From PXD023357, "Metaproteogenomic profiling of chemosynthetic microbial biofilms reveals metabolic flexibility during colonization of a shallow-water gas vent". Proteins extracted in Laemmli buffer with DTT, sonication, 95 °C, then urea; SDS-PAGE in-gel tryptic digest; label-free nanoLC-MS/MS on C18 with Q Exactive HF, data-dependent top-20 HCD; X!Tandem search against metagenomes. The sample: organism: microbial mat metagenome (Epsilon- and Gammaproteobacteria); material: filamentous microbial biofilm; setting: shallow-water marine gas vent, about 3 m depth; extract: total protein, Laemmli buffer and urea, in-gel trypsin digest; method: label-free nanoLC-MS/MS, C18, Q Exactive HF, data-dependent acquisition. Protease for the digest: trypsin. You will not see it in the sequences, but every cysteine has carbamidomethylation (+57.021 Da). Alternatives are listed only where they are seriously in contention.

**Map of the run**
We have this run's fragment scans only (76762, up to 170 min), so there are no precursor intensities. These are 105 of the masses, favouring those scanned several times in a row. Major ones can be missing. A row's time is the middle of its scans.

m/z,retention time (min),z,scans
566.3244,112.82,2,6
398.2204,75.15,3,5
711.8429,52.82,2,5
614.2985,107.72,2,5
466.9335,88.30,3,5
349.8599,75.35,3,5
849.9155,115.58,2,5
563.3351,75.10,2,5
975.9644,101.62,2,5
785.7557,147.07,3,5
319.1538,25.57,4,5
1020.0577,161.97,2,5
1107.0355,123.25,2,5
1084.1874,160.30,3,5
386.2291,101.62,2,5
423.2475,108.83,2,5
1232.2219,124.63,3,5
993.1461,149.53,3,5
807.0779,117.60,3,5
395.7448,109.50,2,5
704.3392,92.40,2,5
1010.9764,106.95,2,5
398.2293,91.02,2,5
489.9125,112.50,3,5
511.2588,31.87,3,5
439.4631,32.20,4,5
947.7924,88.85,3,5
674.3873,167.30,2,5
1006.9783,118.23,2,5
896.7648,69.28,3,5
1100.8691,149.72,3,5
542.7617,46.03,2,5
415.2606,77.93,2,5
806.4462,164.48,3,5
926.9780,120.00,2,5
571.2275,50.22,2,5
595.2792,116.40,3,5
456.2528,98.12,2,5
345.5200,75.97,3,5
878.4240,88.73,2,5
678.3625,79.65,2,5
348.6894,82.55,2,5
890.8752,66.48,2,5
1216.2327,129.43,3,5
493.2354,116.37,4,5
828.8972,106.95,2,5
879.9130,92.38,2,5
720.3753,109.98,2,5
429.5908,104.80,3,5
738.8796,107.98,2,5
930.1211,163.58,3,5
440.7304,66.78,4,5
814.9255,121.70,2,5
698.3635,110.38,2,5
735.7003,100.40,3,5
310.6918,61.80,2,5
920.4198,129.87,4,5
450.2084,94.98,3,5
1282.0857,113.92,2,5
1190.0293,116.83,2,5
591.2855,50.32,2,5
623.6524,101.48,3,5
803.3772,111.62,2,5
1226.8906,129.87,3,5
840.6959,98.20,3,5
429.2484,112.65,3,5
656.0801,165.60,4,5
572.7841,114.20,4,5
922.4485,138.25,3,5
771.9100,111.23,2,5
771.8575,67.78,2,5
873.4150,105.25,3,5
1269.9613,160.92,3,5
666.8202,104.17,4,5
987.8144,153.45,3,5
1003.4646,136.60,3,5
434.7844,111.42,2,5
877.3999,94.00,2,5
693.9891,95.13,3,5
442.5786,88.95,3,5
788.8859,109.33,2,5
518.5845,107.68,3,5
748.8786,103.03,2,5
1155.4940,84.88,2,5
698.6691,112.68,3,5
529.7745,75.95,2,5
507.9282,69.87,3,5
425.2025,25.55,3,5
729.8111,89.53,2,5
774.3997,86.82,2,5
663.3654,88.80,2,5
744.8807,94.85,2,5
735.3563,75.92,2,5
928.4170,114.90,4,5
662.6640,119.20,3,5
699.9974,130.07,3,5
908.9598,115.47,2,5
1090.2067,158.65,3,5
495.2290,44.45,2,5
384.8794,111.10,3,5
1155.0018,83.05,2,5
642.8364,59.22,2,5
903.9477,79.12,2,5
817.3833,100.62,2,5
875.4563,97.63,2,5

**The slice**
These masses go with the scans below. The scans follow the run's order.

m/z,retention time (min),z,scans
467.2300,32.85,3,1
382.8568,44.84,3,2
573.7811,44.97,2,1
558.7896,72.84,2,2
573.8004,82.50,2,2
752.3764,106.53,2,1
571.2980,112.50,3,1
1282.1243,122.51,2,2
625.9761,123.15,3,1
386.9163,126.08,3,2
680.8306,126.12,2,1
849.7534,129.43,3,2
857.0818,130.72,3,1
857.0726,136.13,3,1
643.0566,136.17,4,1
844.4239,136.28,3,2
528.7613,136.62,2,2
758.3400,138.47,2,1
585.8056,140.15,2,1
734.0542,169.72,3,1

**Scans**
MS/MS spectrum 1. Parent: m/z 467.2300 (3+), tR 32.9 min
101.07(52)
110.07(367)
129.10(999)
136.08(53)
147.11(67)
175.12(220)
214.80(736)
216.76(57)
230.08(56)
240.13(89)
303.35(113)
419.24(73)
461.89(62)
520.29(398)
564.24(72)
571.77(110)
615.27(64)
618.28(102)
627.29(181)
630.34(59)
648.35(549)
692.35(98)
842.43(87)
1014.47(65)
Fragment ions:
* 175.12 = y_1 +R
* 419.24 = y_3 +MI
* 520.29 = y_4 +T
* 648.35 = y_5 +Q
* 842.43 = y_7 +GH
* 1014.47 = y_9 +GD
* 571.77 = y_11(2+) +GA
* 615.27 = b_7
* 630.34 = y_5-H2O
* 627.29 = y_12-H2O(2+)
* 240.13 = b_2-H2O
* 230.08 = GDG internal
* 101.07 = imm. Q
* 110.07 = imm. H
First choice: KEGAGDGHQTMIR (confidence 0.99)

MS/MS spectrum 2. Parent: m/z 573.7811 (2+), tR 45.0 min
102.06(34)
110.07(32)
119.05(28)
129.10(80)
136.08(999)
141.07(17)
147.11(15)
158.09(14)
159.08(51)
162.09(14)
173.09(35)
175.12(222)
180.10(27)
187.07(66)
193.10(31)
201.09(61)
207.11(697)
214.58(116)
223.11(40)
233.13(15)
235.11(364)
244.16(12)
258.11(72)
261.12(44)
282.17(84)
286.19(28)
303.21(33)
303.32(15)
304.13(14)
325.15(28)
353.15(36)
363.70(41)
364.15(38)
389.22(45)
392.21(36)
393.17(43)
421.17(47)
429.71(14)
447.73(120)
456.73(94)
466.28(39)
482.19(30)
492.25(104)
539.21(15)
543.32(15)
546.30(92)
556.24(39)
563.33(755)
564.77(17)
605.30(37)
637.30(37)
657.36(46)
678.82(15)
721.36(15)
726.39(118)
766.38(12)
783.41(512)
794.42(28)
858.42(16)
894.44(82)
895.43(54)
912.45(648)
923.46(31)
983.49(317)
Fragment ions:
* 175.12 = y_1 +R
* 303.21 = y_2 +K
* 466.28 = y_3 +Y
* 563.33 = y_4 +P
* 282.17 = y_4(2+)
* 726.39 = y_5 +Y
* 363.70 = y_5(2+)
* 783.41 = y_6 +G
* 392.21 = y_6(2+)
* 912.45 = y_7 +E
* 456.73 = y_7(2+)
* 983.49 = y_8 +A
* 492.25 = y_8(2+)
* 235.11 = b_2 +YA
* 364.15 = b_3 +E
* 421.17 = b_4 +G
* 158.09 = y_1-NH3
* 286.19 = y_2-NH3
* 546.30 = y_4-NH3
* 766.38 = y_6-NH3
* 894.44 = y_7-H2O
* 895.43 = y_7-NH3
* 447.73 = y_7-H2O(2+)
* 207.11 = a_2
* 393.17 = a_4
* 564.77 = p-H2O(2+)
* 159.08 = EG-CO internal
* 173.09 = AE-CO internal
* 187.07 = EG internal
* 201.09 = AE internal
* 233.13 = YP-CO internal
* 258.11 = AEG internal
* 261.12 = YP internal
* 389.22 = PYK internal
* 102.06 = imm. E
* 136.08 = imm. Y
First choice: YAEGYPYKR (confidence 0.99)

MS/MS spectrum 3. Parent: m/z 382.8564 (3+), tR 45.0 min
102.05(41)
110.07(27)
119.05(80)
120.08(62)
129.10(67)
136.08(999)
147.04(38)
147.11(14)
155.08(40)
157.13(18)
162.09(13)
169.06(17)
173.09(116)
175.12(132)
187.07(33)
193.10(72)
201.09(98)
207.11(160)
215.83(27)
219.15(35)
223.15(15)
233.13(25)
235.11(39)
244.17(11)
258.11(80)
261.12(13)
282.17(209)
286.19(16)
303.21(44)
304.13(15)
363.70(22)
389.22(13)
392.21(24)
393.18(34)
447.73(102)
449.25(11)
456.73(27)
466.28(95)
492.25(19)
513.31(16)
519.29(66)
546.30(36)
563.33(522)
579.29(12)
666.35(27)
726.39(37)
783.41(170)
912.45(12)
The same neutral mass as scan 2, in a different charge state and at about the same time. Shared peaks include that scan's y_4(2+), y_5, y_5(2+), y_6, y_6(2+), y_7, y_7(2+) and y_8(2+).
Fragment ions:
* 175.12 = y_1 +R
* 303.21 = y_2 +K
* 466.28 = y_3 +Y
* 563.33 = y_4 +P
* 282.17 = y_4(2+)
* 726.39 = y_5 +Y
* 363.70 = y_5(2+)
* 783.41 = y_6 +G
* 392.21 = y_6(2+)
* 912.45 = y_7 +E
* 456.73 = y_7(2+)
* 492.25 = y_8(2+) +A
* 235.11 = b_2 +YA
* 286.19 = y_2-NH3
* 449.25 = y_3-NH3
* 546.30 = y_4-NH3
* 447.73 = y_7-H2O(2+)
* 207.11 = a_2
* 169.06 = EG-H2O internal
* 173.09 = AE-CO internal
* 187.07 = EG internal
* 201.09 = AE internal
* 233.13 = YP-CO internal
* 258.11 = AEG internal
* 261.12 = YP internal
* 389.22 = PYK internal
* 102.05 = imm. E
* 136.08 = imm. Y
First choice: YAEGYPYKR (confidence 0.99)

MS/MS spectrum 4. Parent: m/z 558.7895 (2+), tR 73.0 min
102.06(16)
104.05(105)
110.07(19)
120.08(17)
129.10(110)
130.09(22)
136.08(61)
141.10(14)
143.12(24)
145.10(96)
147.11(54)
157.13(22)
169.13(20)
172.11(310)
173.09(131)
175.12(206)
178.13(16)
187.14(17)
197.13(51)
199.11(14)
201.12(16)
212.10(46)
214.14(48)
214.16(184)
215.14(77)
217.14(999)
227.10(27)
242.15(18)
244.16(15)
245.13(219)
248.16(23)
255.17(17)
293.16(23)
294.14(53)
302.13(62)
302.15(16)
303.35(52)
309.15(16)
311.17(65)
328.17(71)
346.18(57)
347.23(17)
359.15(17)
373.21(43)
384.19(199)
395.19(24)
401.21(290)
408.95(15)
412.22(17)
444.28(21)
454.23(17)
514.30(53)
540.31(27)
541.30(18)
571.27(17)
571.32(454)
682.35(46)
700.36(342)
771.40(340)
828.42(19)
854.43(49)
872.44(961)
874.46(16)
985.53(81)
Fragment ions:
* 175.12 = y_1 +R
* 401.21 = y_3 +PE
* 514.30 = y_4 +I
* 571.32 = y_5 +G
* 700.36 = y_6 +E
* 771.40 = y_7 +A
* 872.44 = y_8 +T
* 985.53 = y_9 +I
* 245.13 = b_2 +MI
* 346.18 = b_3 +T
* 384.19 = y_3-NH3
* 682.35 = y_6-H2O
* 854.43 = y_8-H2O
* 328.17 = b_3-H2O
* 217.14 = a_2
* 145.10 = TA-CO internal
* 173.09 = TA internal
* 187.14 = IT-CO internal
* 197.13 = IT-H2O internal
* 199.11 = PE-CO internal
* 215.14 = IT internal
* 227.10 = PE internal
* 302.13 = TAE internal
* 359.15 = TAEG internal
* 102.06 = imm. E
* 104.05 = imm. M
First choice: MITAEGIPER (confidence 0.99)

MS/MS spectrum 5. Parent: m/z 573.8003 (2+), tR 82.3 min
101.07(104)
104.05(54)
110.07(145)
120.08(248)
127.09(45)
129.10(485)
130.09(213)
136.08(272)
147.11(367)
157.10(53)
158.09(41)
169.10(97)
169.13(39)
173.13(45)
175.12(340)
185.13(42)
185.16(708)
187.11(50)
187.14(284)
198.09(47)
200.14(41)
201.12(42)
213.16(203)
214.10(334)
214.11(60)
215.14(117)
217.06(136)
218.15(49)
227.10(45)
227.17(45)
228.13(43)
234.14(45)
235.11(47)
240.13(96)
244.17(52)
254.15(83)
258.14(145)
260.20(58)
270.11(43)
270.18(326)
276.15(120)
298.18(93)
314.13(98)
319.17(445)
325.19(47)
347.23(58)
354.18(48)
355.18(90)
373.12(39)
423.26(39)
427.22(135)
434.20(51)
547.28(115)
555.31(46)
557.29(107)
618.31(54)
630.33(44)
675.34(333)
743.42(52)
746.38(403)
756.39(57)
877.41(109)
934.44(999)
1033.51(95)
Fragment ions:
* 175.12 = y_1 +R
* 319.17 = y_3 +GS
* 434.20 = y_4 +D
* 547.28 = y_5 +L
* 618.31 = y_6 +A
* 675.34 = y_7 +G
* 746.38 = y_8 +A
* 877.41 = y_9 +M
* 934.44 = y_10 +G
* 1033.51 = y_11 +V
* 213.16 = b_2 +IV
* 270.18 = b_3 +G
* 158.09 = y_1-NH3
* 185.16 = a_2
* 129.10 = VG-CO internal
* 157.10 = VG internal
* 185.13 = AL internal
* 104.05 = imm. M
First choice: IVGMAGALDGSR (confidence 0.99)

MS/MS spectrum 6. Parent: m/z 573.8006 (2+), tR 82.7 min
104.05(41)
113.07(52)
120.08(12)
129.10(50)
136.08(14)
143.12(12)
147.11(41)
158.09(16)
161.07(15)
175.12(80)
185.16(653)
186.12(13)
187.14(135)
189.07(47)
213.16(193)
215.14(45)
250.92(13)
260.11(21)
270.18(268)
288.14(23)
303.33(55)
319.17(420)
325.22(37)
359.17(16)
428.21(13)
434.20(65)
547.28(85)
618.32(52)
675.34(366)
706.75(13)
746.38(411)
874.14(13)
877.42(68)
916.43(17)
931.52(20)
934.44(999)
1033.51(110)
The same precursor as scan 5 and at about the same time. Recurring here: scan 5's y_4, y_5, y_6, y_7, y_8, y_9, y_10 and y_11.
Fragment ions:
* 175.12 = y_1 +R
* 319.17 = y_3 +GS
* 434.20 = y_4 +D
* 547.28 = y_5 +L
* 618.32 = y_6 +A
* 675.34 = y_7 +G
* 746.38 = y_8 +A
* 877.42 = y_9 +M
* 934.44 = y_10 +G
* 1033.51 = y_11 +V
* 213.16 = b_2 +IV
* 270.18 = b_3 +G
* 158.09 = y_1-NH3
* 916.43 = y_10-H2O
* 185.16 = a_2
* 161.07 = GM-CO internal
* 189.07 = GM internal
* 260.11 = GMA internal
* 288.14 = VGM internal
* 359.17 = VGMA internal
* 104.05 = imm. M
First choice: IVGMAGALDGSR (confidence 0.99)

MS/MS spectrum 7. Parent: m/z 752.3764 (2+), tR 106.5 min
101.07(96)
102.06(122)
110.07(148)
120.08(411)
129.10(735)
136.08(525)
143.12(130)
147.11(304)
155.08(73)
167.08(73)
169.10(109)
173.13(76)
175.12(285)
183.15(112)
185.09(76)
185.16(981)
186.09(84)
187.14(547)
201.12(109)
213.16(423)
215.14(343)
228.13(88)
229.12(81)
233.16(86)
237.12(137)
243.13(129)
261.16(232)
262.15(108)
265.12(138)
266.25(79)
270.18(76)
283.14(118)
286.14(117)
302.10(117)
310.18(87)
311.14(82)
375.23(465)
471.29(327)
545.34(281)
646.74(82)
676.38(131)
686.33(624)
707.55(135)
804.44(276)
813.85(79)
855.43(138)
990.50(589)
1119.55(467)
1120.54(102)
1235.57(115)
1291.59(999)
Fragment ions:
* 175.12 = y_1 +R
* 262.15 = y_2 +S
* 375.23 = y_3 +L
* 545.34 = y_5 +GI
* 676.38 = y_6 +M
* 804.44 = y_7 +Q
* 990.50 = y_9 +GE
* 1119.55 = y_10 +E
* 1291.59 = y_12 +GD
* 213.16 = b_2 +VL
* 270.18 = b_3 +G
* 471.29 = y_4-NH3
* 185.16 = a_2
* 173.13 = LS-CO internal
* 201.12 = LS internal
* 286.14 = LGD internal
* 302.10 = GDE internal
* 101.07 = imm. Q
* 102.06 = imm. E
First choice: VLGDEGEQMGILSR (confidence 0.99)

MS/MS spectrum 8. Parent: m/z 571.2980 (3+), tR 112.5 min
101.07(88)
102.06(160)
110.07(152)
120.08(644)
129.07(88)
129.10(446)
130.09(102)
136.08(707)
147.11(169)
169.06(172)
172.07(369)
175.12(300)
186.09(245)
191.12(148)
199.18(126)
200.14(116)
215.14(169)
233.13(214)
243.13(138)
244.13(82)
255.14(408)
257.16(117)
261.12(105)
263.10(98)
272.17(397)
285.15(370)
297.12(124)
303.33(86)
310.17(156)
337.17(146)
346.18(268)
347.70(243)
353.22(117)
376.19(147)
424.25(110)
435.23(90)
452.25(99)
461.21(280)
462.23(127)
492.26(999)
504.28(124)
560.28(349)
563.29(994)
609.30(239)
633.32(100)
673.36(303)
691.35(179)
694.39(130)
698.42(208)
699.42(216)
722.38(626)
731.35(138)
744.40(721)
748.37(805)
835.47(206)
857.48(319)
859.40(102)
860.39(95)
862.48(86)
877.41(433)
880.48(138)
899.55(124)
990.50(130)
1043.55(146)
Fragment ions:
* 175.12 = y_1 +R
* 272.17 = y_2 +P
* 435.23 = y_3 +Y
* 492.26 = y_4 +G
* 563.29 = y_5 +A
* 691.35 = y_6 +Q
* 346.18 = y_6(2+)
* 748.37 = y_7 +G
* 877.41 = y_8 +E
* 990.50 = y_9 +L
* 462.23 = b_4
* 609.30 = b_5 +F
* 722.38 = b_6 +I
* 835.47 = b_7 +L
* 255.14 = y_2-NH3
* 731.35 = y_7-NH3
* 859.40 = y_8-H2O
* 860.39 = y_8-NH3
* 191.12 = a_2
* 694.39 = a_6
* 129.07 = AG internal
* 186.09 = GQ internal
* 200.14 = AK internal
* 215.14 = LE-CO internal
* 233.13 = YP-CO internal
* 243.13 = LE internal
* 244.13 = KD internal
* 261.12 = YP internal
* 263.10 = DF internal
* 376.19 = DFI internal
* 504.28 = KDFI internal
* 101.07 = imm. Q
* 102.06 = imm. E
* 120.08 = imm. F
* 136.08 = imm. Y
First choice: FAKDFILEGQAGYPR (confidence 0.99)

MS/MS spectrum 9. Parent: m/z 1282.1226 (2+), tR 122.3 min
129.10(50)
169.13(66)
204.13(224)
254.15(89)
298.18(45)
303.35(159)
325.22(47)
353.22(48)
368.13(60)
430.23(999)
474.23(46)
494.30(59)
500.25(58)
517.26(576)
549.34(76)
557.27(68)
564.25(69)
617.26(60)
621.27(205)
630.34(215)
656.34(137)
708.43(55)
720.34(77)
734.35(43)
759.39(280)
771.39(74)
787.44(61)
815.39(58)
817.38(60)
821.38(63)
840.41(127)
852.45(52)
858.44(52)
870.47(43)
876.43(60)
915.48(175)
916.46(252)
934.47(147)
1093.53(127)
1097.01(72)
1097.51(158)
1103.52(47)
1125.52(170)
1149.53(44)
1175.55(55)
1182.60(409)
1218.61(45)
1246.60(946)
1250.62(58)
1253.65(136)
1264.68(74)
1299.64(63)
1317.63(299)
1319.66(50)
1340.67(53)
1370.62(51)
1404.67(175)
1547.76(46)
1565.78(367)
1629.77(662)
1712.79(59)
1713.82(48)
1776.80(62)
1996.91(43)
Fragment ions:
* 204.13 = y_2 +GK
* 430.23 = y_4 +PE
* 517.26 = y_5 +S
* 630.34 = y_6 +L
* 759.39 = y_7 +E
* 915.48 = y_9 +GV
* 1149.53 = y_11 +SM(+15.99)
* 1404.67 = y_14 +SAP
* 1629.77 = y_16 +PQ
* 815.39 = y_16(2+)
* 1776.80 = y_17 +M(+15.99)
* 1996.91 = y_19 +GY
* 1097.01 = y_21(2+) +PV
* 1125.52 = y_22(2+) +G
* 787.44 = b_8
* 934.47 = b_9 +M(+15.99)
* 1246.60 = b_12 +PQS
* 1317.63 = b_13 +A
* 129.10 = y_1-H2O
* 1182.60 = y_12-CH4SO
* 1340.67 = y_14-CH4SO
* 1565.78 = y_16-CH4SO
* 1093.53 = y_22-CH4SO(2+)
* 353.22 = b_4-H2O
* 549.34 = b_6-H2O
* 870.47 = b_9-CH4SO
* 916.46 = b_9-H2O
* 1253.65 = b_13-CH4SO
* 1299.64 = b_13-H2O
* 1218.61 = a_12
* 254.15 = VGP internal
* 298.18 = LSP internal
* 368.13 = GYM(+15.99) internal
* 564.25 = PVGYM(+15.99) internal
* 617.26 = PSM(+15.99)GVE internal
* 1097.51 = y_21(2+) 13C
First choice: ITVGPVGYM(+15.99)PQSAPSM(+15.99)GVELSPEGK (confidence 0.99)

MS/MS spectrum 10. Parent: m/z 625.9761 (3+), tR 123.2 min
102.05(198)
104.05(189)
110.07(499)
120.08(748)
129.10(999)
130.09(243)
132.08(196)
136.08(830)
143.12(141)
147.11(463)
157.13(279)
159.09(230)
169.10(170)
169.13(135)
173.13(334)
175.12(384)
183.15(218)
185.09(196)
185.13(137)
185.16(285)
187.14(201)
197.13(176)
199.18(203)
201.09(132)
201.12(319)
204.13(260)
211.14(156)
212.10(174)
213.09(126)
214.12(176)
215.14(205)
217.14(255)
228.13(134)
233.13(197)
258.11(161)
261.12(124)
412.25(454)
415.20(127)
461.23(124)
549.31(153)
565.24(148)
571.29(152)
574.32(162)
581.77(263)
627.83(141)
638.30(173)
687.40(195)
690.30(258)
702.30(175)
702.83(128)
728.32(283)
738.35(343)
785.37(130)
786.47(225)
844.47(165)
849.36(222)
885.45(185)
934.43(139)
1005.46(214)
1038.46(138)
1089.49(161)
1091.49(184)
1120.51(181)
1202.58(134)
Fragment ions:
* 147.11 = y_1 +K
* 204.13 = y_2 +G
* 461.23 = y_4 +EQ
* 690.30 = y_6 +NN(+0.98)
* 934.43 = y_8 +MI
* 1005.46 = y_9 +A
* 702.83 = y_12(2+) +YHV
* 211.14 = b_2 +LP
* 129.10 = y_1-H2O
* 130.09 = y_1-NH3
* 183.15 = a_2
* 102.05 = imm. E
* 104.05 = imm. M
* 110.07 = imm. H
* 120.08 = imm. F
* 136.08 = imm. Y
First choice: LPNFYHVAMINN(+0.98)EQGK (confidence 0.65); else LPNFYHVAMIN(+0.98)NEQGK (confidence 0.30)

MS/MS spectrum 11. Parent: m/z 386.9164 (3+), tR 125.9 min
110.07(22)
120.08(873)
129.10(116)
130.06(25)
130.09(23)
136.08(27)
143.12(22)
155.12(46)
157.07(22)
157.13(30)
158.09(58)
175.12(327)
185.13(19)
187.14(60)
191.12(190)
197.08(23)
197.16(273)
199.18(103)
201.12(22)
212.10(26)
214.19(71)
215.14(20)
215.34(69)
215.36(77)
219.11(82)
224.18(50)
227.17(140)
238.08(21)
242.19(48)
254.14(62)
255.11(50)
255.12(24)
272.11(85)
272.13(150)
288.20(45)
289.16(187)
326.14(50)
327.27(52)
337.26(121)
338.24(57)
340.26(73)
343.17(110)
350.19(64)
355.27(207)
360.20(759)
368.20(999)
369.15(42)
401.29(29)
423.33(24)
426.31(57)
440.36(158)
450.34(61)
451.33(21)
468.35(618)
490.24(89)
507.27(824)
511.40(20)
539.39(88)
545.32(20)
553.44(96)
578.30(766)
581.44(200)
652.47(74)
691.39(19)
Fragment ions:
* 175.12 = y_1 +R
* 289.16 = y_2 +N
* 360.20 = y_3 +A
* 507.27 = y_4 +F
* 254.14 = y_4(2+)
* 578.30 = y_5 +A
* 691.39 = y_6 +I
* 242.19 = b_2 +KL
* 355.27 = b_3 +L
* 468.35 = b_4 +I
* 581.44 = b_5 +I
* 652.47 = b_6 +A
* 158.09 = y_1-NH3
* 272.13 = y_2-NH3
* 343.17 = y_3-NH3
* 490.24 = y_4-NH3
* 224.18 = b_2-H2O
* 337.26 = b_3-H2O
* 338.24 = b_3-NH3
* 450.34 = b_4-H2O
* 451.33 = b_4-NH3
* 214.19 = a_2
* 327.27 = a_3
* 440.36 = a_4
* 553.44 = a_5
* 157.13 = IA-CO internal
* 185.13 = IA internal
* 191.12 = AF-CO internal
* 199.18 = LL-CO internal
* 219.11 = AF internal
* 227.17 = LL internal
* 340.26 = LLI internal
* 120.08 = imm. F
First choice: KLLIIAFANR (confidence 0.99)

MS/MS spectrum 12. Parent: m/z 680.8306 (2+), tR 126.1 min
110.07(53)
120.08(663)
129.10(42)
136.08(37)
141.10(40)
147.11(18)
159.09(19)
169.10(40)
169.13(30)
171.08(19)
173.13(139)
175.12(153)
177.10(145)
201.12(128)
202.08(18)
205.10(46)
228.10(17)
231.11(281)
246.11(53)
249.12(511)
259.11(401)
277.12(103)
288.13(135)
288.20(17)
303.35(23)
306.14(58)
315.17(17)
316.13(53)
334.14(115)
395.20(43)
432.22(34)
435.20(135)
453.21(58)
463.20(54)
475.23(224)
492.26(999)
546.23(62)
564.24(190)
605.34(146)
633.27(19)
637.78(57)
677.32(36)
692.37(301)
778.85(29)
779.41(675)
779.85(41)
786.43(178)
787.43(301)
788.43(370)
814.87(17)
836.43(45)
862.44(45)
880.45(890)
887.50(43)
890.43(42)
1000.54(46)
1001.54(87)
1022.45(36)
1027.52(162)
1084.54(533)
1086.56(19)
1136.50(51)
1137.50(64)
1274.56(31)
Fragment ions:
* 175.12 = y_1 +R
* 395.20 = y_3 +GY
* 492.26 = y_4 +P
* 605.34 = y_5 +I
* 692.37 = y_6 +S
* 779.41 = y_7 +S
* 880.45 = y_8 +T
* 1027.52 = y_9 +F
* 1084.54 = y_10 +G
* 277.12 = b_2 +EF
* 334.14 = b_3 +G
* 475.23 = y_4-NH3
* 862.44 = y_8-H2O
* 259.11 = b_2-H2O
* 316.13 = b_3-H2O
* 463.20 = b_4-H2O
* 564.24 = b_5-H2O
* 249.12 = a_2
* 306.14 = a_3
* 173.13 = SI-CO internal
* 177.10 = FG-CO internal
* 201.12 = SI internal
* 205.10 = FG internal
* 453.21 = FGFT internal
* 120.08 = imm. F
* 136.08 = imm. Y
First choice: EFGFTSSIPGYR (confidence 0.99)

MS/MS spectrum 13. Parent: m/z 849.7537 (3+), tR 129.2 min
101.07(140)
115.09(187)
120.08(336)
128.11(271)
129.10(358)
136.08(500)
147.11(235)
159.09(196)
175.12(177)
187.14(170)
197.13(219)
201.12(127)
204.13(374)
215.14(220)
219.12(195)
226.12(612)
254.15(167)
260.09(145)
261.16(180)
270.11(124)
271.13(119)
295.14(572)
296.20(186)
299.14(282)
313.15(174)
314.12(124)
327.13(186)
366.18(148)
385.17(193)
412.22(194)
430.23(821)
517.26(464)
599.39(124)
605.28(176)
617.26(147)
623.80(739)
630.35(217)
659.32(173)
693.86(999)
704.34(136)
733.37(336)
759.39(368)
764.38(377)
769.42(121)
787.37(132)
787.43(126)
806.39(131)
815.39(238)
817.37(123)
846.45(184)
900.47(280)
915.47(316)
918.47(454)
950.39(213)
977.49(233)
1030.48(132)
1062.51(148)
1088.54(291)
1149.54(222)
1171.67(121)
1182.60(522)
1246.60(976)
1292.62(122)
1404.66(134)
Relative to scan 9, this peptide measures about 15.99 Da lighter. Shared peaks include that scan's y_4, y_5, y_6, y_7, y_9, y_11, y_14 and y_16(2+). Moved by the same mass: that scan's b_9 to 918.47.
Fragment ions:
* 147.11 = y_1 +K
* 204.13 = y_2 +G
* 430.23 = y_4 +PE
* 517.26 = y_5 +S
* 630.35 = y_6 +L
* 759.39 = y_7 +E
* 915.47 = y_9 +GV
* 1062.51 = y_10 +M(+15.99)
* 1149.54 = y_11 +S
* 1246.60 = y_12 +P
* 623.80 = y_12(2+)
* 659.32 = y_13(2+) +A
* 1404.66 = y_14 +S
* 815.39 = y_16(2+) +PQ
* 215.14 = b_2 +IT
* 787.43 = b_8
* 918.47 = b_9 +M
* 129.10 = y_1-H2O
* 412.22 = y_4-H2O
* 1182.60 = y_12-CH4SO
* 806.39 = y_16-H2O(2+)
* 197.13 = b_2-H2O
* 296.20 = b_3-H2O
* 769.42 = b_8-H2O
* 900.47 = b_9-H2O
* 187.14 = a_2
* 201.12 = TV internal
* 226.12 = PQ internal
* 254.15 = VGP internal
* 295.14 = PQS-H2O internal
* 313.15 = PQS internal
* 617.26 = PSM(+15.99)GVE internal
* 101.07 = imm. Q
* 136.08 = imm. Y
First choice: ITVGPVGYMPQSAPSM(+15.99)GVELSPEGK (confidence 0.99)

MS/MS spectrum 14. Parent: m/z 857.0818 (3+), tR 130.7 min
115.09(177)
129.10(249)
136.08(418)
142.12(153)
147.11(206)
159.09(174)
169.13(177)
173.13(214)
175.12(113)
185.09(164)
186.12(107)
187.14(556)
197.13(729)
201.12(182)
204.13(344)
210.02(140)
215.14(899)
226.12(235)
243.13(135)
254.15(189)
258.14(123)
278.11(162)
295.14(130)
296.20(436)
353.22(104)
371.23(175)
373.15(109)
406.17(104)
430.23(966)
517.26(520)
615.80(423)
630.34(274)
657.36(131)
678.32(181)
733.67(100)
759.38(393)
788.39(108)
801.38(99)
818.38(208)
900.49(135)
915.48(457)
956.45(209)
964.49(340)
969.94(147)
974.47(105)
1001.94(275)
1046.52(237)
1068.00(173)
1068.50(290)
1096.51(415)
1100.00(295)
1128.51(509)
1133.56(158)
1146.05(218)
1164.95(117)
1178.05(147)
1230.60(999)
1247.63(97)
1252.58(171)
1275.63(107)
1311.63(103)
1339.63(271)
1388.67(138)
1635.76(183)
Fragment ions: -
First choice: no reliable match

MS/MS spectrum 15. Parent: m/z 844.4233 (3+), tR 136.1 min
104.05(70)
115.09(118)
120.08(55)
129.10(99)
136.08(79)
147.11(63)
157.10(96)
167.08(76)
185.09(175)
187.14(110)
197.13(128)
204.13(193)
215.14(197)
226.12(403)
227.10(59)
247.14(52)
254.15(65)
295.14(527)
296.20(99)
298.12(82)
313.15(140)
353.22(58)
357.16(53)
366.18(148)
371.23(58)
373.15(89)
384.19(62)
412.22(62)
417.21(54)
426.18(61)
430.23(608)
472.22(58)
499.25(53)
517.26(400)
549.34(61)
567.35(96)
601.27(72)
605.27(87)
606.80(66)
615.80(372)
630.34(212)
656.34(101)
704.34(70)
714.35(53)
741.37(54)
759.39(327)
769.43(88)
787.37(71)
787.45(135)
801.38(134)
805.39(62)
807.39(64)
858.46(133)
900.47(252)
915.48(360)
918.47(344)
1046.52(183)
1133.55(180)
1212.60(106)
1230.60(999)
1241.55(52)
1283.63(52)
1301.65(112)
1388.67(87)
Against scan 13, the neutral mass is about 15.99 Da lighter. The peaks in common include that scan's b_9, y_1, y_2, y_4, y_5, y_6, y_7 and y_9. Moved by the same mass, divided by the ion's charge: that scan's y_10 to 1046.52, y_11 to 1133.55, y_12(2+) to 615.80, y_14 to 1388.67, y_16(2+) to 807.39.
Fragment ions:
* 147.11 = y_1 +K
* 204.13 = y_2 +G
* 430.23 = y_4 +PE
* 517.26 = y_5 +S
* 630.34 = y_6 +L
* 759.39 = y_7 +E
* 858.46 = y_8 +V
* 915.48 = y_9 +G
* 1046.52 = y_10 +M
* 1133.55 = y_11 +S
* 615.80 = y_12(2+) +P
* 1388.67 = y_14 +SA
* 807.39 = y_16(2+) +PQ
* 215.14 = b_2 +IT
* 371.23 = b_4 +VG
* 567.35 = b_6 +PV
* 918.47 = b_9 +GYM
* 1301.65 = b_13
* 129.10 = y_1-H2O
* 412.22 = y_4-H2O
* 499.25 = y_5-H2O
* 741.37 = y_7-H2O
* 606.80 = y_12-H2O(2+)
* 197.13 = b_2-H2O
* 296.20 = b_3-H2O
* 353.22 = b_4-H2O
* 549.34 = b_6-H2O
* 769.43 = b_8-H2O
* 900.47 = b_9-H2O
* 1212.60 = b_12-H2O
* 1283.63 = b_13-H2O
* 187.14 = a_2
* 157.10 = VG internal
* 167.08 = PS-H2O internal
* 185.09 = PS internal
* 226.12 = PQ internal
* 227.10 = PE internal
* 254.15 = VGP internal
* 295.14 = PQS-H2O internal
* 313.15 = PQS internal
* 357.16 = MPQ internal
* 373.15 = PSMG internal
* 384.19 = PQSA internal
* 417.21 = PVGY internal
* 472.22 = PSMGV internal
* 601.27 = PSMGVE internal
* 104.05 = imm. M
* 136.08 = imm. Y
First choice: ITVGPVGYMPQSAPSMGVELSPEGK (confidence 0.99)

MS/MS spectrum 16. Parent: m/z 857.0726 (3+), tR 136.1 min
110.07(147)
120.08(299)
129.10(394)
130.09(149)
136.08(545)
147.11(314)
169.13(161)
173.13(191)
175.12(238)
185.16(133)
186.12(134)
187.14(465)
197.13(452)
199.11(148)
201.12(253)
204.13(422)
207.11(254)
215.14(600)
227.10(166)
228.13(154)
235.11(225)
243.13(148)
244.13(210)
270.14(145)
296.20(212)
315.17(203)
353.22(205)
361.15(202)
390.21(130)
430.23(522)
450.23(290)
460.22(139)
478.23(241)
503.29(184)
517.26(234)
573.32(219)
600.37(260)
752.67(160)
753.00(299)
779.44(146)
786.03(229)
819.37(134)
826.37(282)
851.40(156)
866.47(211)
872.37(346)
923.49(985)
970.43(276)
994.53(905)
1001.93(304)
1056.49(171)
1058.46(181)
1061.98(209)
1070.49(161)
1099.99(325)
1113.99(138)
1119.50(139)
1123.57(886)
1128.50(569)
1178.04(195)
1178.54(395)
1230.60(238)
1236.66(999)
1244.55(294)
Fragment ions:
* 147.11 = y_1 +K
* 204.13 = y_2 +G
* 430.23 = y_4 +PE
* 517.26 = y_5 +S
* 826.37 = y_16(2+)
* 1001.93 = y_19(2+) +GYM
* 1099.99 = y_21(2+) +PV
* 1128.50 = y_22(2+) +G
* 752.67 = y_22(3+)
* 1178.04 = y_23(2+) +V
* 819.37 = y_24(3+) +T
* 215.14 = b_2 +IT
* 129.10 = y_1-H2O
* 130.09 = y_1-NH3
* 186.12 = y_2-H2O
* 315.17 = y_3-H2O
* 1119.50 = y_22-H2O(2+)
* 197.13 = b_2-H2O
* 296.20 = b_3-H2O
* 353.22 = b_4-H2O
* 187.14 = a_2
* 851.40 = p-NH3(3+)
* 136.08 = imm. Y
* 753.00 = y_22(3+) 13C
* 1178.54 = y_23(2+) 13C
First choice: ITVGPVGYMPQSAPSMGVELSPEGK with a calcium ion in place of two protons (+37.947 Da); the site is not settled (confidence 0.40); else something unlisted (confidence 0.60)

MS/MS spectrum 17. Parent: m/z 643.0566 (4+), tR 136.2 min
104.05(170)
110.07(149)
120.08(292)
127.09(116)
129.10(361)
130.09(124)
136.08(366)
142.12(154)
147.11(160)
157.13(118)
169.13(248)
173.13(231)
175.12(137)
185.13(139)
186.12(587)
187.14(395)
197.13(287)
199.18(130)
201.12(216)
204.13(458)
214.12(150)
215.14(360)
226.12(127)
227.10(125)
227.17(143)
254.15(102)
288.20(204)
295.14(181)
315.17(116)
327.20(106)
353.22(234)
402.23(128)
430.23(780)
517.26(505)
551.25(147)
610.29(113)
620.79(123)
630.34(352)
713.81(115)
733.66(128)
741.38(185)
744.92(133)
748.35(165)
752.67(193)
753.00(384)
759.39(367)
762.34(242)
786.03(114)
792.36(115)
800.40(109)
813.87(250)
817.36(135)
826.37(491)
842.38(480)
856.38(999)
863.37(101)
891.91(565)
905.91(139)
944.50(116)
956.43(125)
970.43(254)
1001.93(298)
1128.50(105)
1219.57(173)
Fragment ions:
* 147.11 = y_1 +K
* 204.13 = y_2 +G
* 430.23 = y_4 +PE
* 517.26 = y_5 +S
* 630.34 = y_6 +L
* 713.81 = y_14(2+)
* 826.37 = y_16(2+) +PQ
* 1001.93 = y_19(2+) +GYM
* 1128.50 = y_22(2+) +GPV
* 215.14 = b_2 +IT
* 129.10 = y_1-H2O
* 130.09 = y_1-NH3
* 186.12 = y_2-H2O
* 315.17 = y_3-H2O
* 817.36 = y_16-H2O(2+)
* 197.13 = b_2-H2O
* 353.22 = b_4-H2O
* 187.14 = a_2
* 254.15 = VGP internal
* 104.05 = imm. M
* 136.08 = imm. Y
First choice: ITVGPVGYMPQSAPSMGVELSPEGK + a potassium ion in place of a proton (+37.956 Da) (site open) (confidence 0.40); else something unlisted (confidence 0.60)

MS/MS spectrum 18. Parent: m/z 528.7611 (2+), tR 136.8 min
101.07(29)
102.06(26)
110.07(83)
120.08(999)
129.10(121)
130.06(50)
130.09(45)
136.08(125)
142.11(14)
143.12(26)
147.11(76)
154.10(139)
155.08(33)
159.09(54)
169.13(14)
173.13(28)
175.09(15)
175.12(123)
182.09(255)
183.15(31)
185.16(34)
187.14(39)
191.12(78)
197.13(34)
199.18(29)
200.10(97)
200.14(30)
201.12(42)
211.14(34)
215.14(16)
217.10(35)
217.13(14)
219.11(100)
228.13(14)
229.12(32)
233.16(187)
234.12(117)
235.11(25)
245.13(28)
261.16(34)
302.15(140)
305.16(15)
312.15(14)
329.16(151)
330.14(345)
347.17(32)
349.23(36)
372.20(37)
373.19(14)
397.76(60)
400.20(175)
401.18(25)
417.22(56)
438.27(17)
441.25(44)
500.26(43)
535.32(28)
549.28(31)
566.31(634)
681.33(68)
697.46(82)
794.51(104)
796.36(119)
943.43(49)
Fragment ions:
* 175.12 = y_1 +R
* 566.31 = y_4 +PFF
* 681.33 = y_5 +D
* 796.36 = y_6 +N(+0.98)
* 943.43 = y_7 +F
* 261.16 = b_2 +LF
* 305.16 = y_2-NH3
* 549.28 = y_4-NH3
* 233.16 = a_2
* 217.13 = PF-CO internal
* 245.13 = PF internal
* 120.08 = imm. F
First choice: LFN(+0.98)DPFFR (confidence 0.99)

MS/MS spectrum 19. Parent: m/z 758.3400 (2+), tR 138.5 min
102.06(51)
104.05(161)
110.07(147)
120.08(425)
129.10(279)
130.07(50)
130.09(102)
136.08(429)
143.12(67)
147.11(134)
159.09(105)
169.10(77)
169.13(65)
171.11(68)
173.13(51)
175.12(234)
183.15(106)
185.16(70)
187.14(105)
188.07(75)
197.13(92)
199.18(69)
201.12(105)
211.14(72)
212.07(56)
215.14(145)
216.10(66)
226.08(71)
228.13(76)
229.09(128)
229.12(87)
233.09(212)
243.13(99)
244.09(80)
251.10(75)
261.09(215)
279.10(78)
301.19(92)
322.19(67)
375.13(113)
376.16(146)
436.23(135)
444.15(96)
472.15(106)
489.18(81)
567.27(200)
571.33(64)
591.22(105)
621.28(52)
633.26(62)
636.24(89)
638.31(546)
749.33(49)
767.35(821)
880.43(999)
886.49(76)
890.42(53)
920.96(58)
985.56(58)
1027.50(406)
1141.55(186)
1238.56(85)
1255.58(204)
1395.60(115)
Fragment ions:
* 175.12 = y_1 +R
* 322.19 = y_2 +F
* 436.23 = y_3 +N
* 567.27 = y_4 +M
* 638.31 = y_5 +A
* 767.35 = y_6 +E
* 880.43 = y_7 +L
* 1027.50 = y_8 +F
* 1141.55 = y_9 +N
* 1255.58 = y_10 +N
* 261.09 = b_2 +(+42.01)-M(+15.99)A
* 375.13 = b_3 +N
* 489.18 = b_4 +N
* 636.24 = b_5 +F
* 749.33 = b_6 +L
* 621.28 = y_5-NH3
* 1238.56 = y_10-NH3
* 472.15 = b_4-NH3
* 233.09 = a_2
* 215.14 = LE-CO internal
* 229.09 = NN internal
* 243.13 = LE internal
* 376.16 = NNF internal
* 102.06 = imm. E
* 104.05 = imm. M
* 120.08 = imm. F
First choice: (+42.01)-M(+15.99)ANNFLEAMNFR (confidence 0.99)

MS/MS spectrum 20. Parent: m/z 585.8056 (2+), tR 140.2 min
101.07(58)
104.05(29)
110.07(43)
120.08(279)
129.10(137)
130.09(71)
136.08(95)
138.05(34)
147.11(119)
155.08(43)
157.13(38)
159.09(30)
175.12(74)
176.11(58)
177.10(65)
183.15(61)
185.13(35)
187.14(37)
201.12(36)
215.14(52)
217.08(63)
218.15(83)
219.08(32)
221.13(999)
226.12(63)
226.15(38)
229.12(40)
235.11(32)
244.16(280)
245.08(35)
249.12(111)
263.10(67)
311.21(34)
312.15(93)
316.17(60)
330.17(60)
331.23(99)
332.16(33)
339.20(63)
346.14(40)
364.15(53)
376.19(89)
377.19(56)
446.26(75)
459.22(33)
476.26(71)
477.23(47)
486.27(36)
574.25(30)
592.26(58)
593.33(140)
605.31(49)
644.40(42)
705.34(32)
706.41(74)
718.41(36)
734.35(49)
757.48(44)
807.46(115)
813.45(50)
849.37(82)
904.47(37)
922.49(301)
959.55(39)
Fragment ions:
* 147.11 = y_1 +K
* 218.15 = y_2 +A
* 331.23 = y_3 +L
* 446.26 = y_4 +D
* 593.33 = y_5 +F
* 706.41 = y_6 +L
* 807.46 = y_7 +T
* 922.49 = y_8 +D
* 249.12 = b_2 +TF
* 364.15 = b_3 +D
* 129.10 = y_1-H2O
* 130.09 = y_1-NH3
* 201.12 = y_2-NH3
* 904.47 = y_8-H2O
* 346.14 = b_3-H2O
* 221.13 = a_2
* 157.13 = LA-CO internal
* 185.13 = LA internal
* 187.14 = TL-CO internal
* 215.14 = TL internal
* 217.08 = DT internal
* 229.12 = DL internal
* 235.11 = FD-CO internal
* 263.10 = FD internal
* 312.15 = DTL-H2O internal
* 330.17 = DTL internal
* 376.19 = LFD internal
* 477.23 = FDTL internal
* 120.08 = imm. F
First choice: TFDTLFDLAK (confidence 0.99)
Probable second peptide in the scan: AM(+15.99)LLTEMVDEEVAMR, charge 3, m/z 585.28; its peaks: y_1 175.12, b_2 219.08, b_3 332.16, y_3 377.19, y_4 476.26, y_5 605.31, y_6 734.35, y_7 849.37

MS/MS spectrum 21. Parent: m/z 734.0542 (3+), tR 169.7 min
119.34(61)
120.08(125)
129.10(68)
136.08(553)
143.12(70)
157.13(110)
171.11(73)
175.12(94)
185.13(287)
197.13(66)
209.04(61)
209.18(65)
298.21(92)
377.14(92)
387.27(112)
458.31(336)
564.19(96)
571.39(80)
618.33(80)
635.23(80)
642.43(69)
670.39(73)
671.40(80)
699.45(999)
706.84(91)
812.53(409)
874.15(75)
Fragment ions:
* 175.12 = y_1 +R
* 387.27 = y_3 +LV
* 458.31 = y_4 +A
* 571.39 = y_5 +L
* 642.43 = y_6 +A
* 699.45 = y_7 +G
* 812.53 = y_8 +L
* 185.13 = b_2 +AL
* 298.21 = b_3 +I
* 157.13 = a_2
* 143.12 = LG-CO internal
* 171.11 = LG internal
* 377.14 = FDN internal
* 120.08 = imm. F
* 136.08 = imm. Y
First choice: ALIYDSWFDNYLGALALVR (confidence 0.99)

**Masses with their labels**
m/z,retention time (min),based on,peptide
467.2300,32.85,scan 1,KEGAGDGHQTMIR
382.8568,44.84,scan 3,YAEGYPYKR
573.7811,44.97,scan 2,YAEGYPYKR
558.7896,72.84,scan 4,MITAEGIPER
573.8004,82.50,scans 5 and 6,IVGMAGALDGSR
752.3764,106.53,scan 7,VLGDEGEQMGILSR
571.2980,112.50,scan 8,FAKDFILEGQAGYPR
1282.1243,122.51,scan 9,ITVGPVGYM(+15.99)PQSAPSM(+15.99)GVELSPEGK
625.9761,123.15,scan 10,LPNFYHVAMINN(+0.98)EQGK (site uncertain)
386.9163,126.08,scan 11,KLLIIAFANR
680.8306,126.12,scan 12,EFGFTSSIPGYR
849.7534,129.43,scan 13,ITVGPVGYMPQSAPSM(+15.99)GVELSPEGK
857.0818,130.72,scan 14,unassigned
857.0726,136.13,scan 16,ITVGPVGYMPQSAPSMGVELSPEGK with a calcium ion in place of two protons (+37.947 Da) (unlocalised) (only a guess)
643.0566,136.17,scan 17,"ITVGPVGYMPQSAPSMGVELSPEGK, carrying a potassium ion in place of a proton (+37.956 Da) at an undetermined site (only a guess)"
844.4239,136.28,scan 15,ITVGPVGYMPQSAPSMGVELSPEGK
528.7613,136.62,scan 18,LFN(+0.98)DPFFR
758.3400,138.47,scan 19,(+42.01)-M(+15.99)ANNFLEAMNFR
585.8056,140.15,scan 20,TFDTLFDLAK
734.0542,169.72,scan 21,ALIYDSWFDNYLGALALVR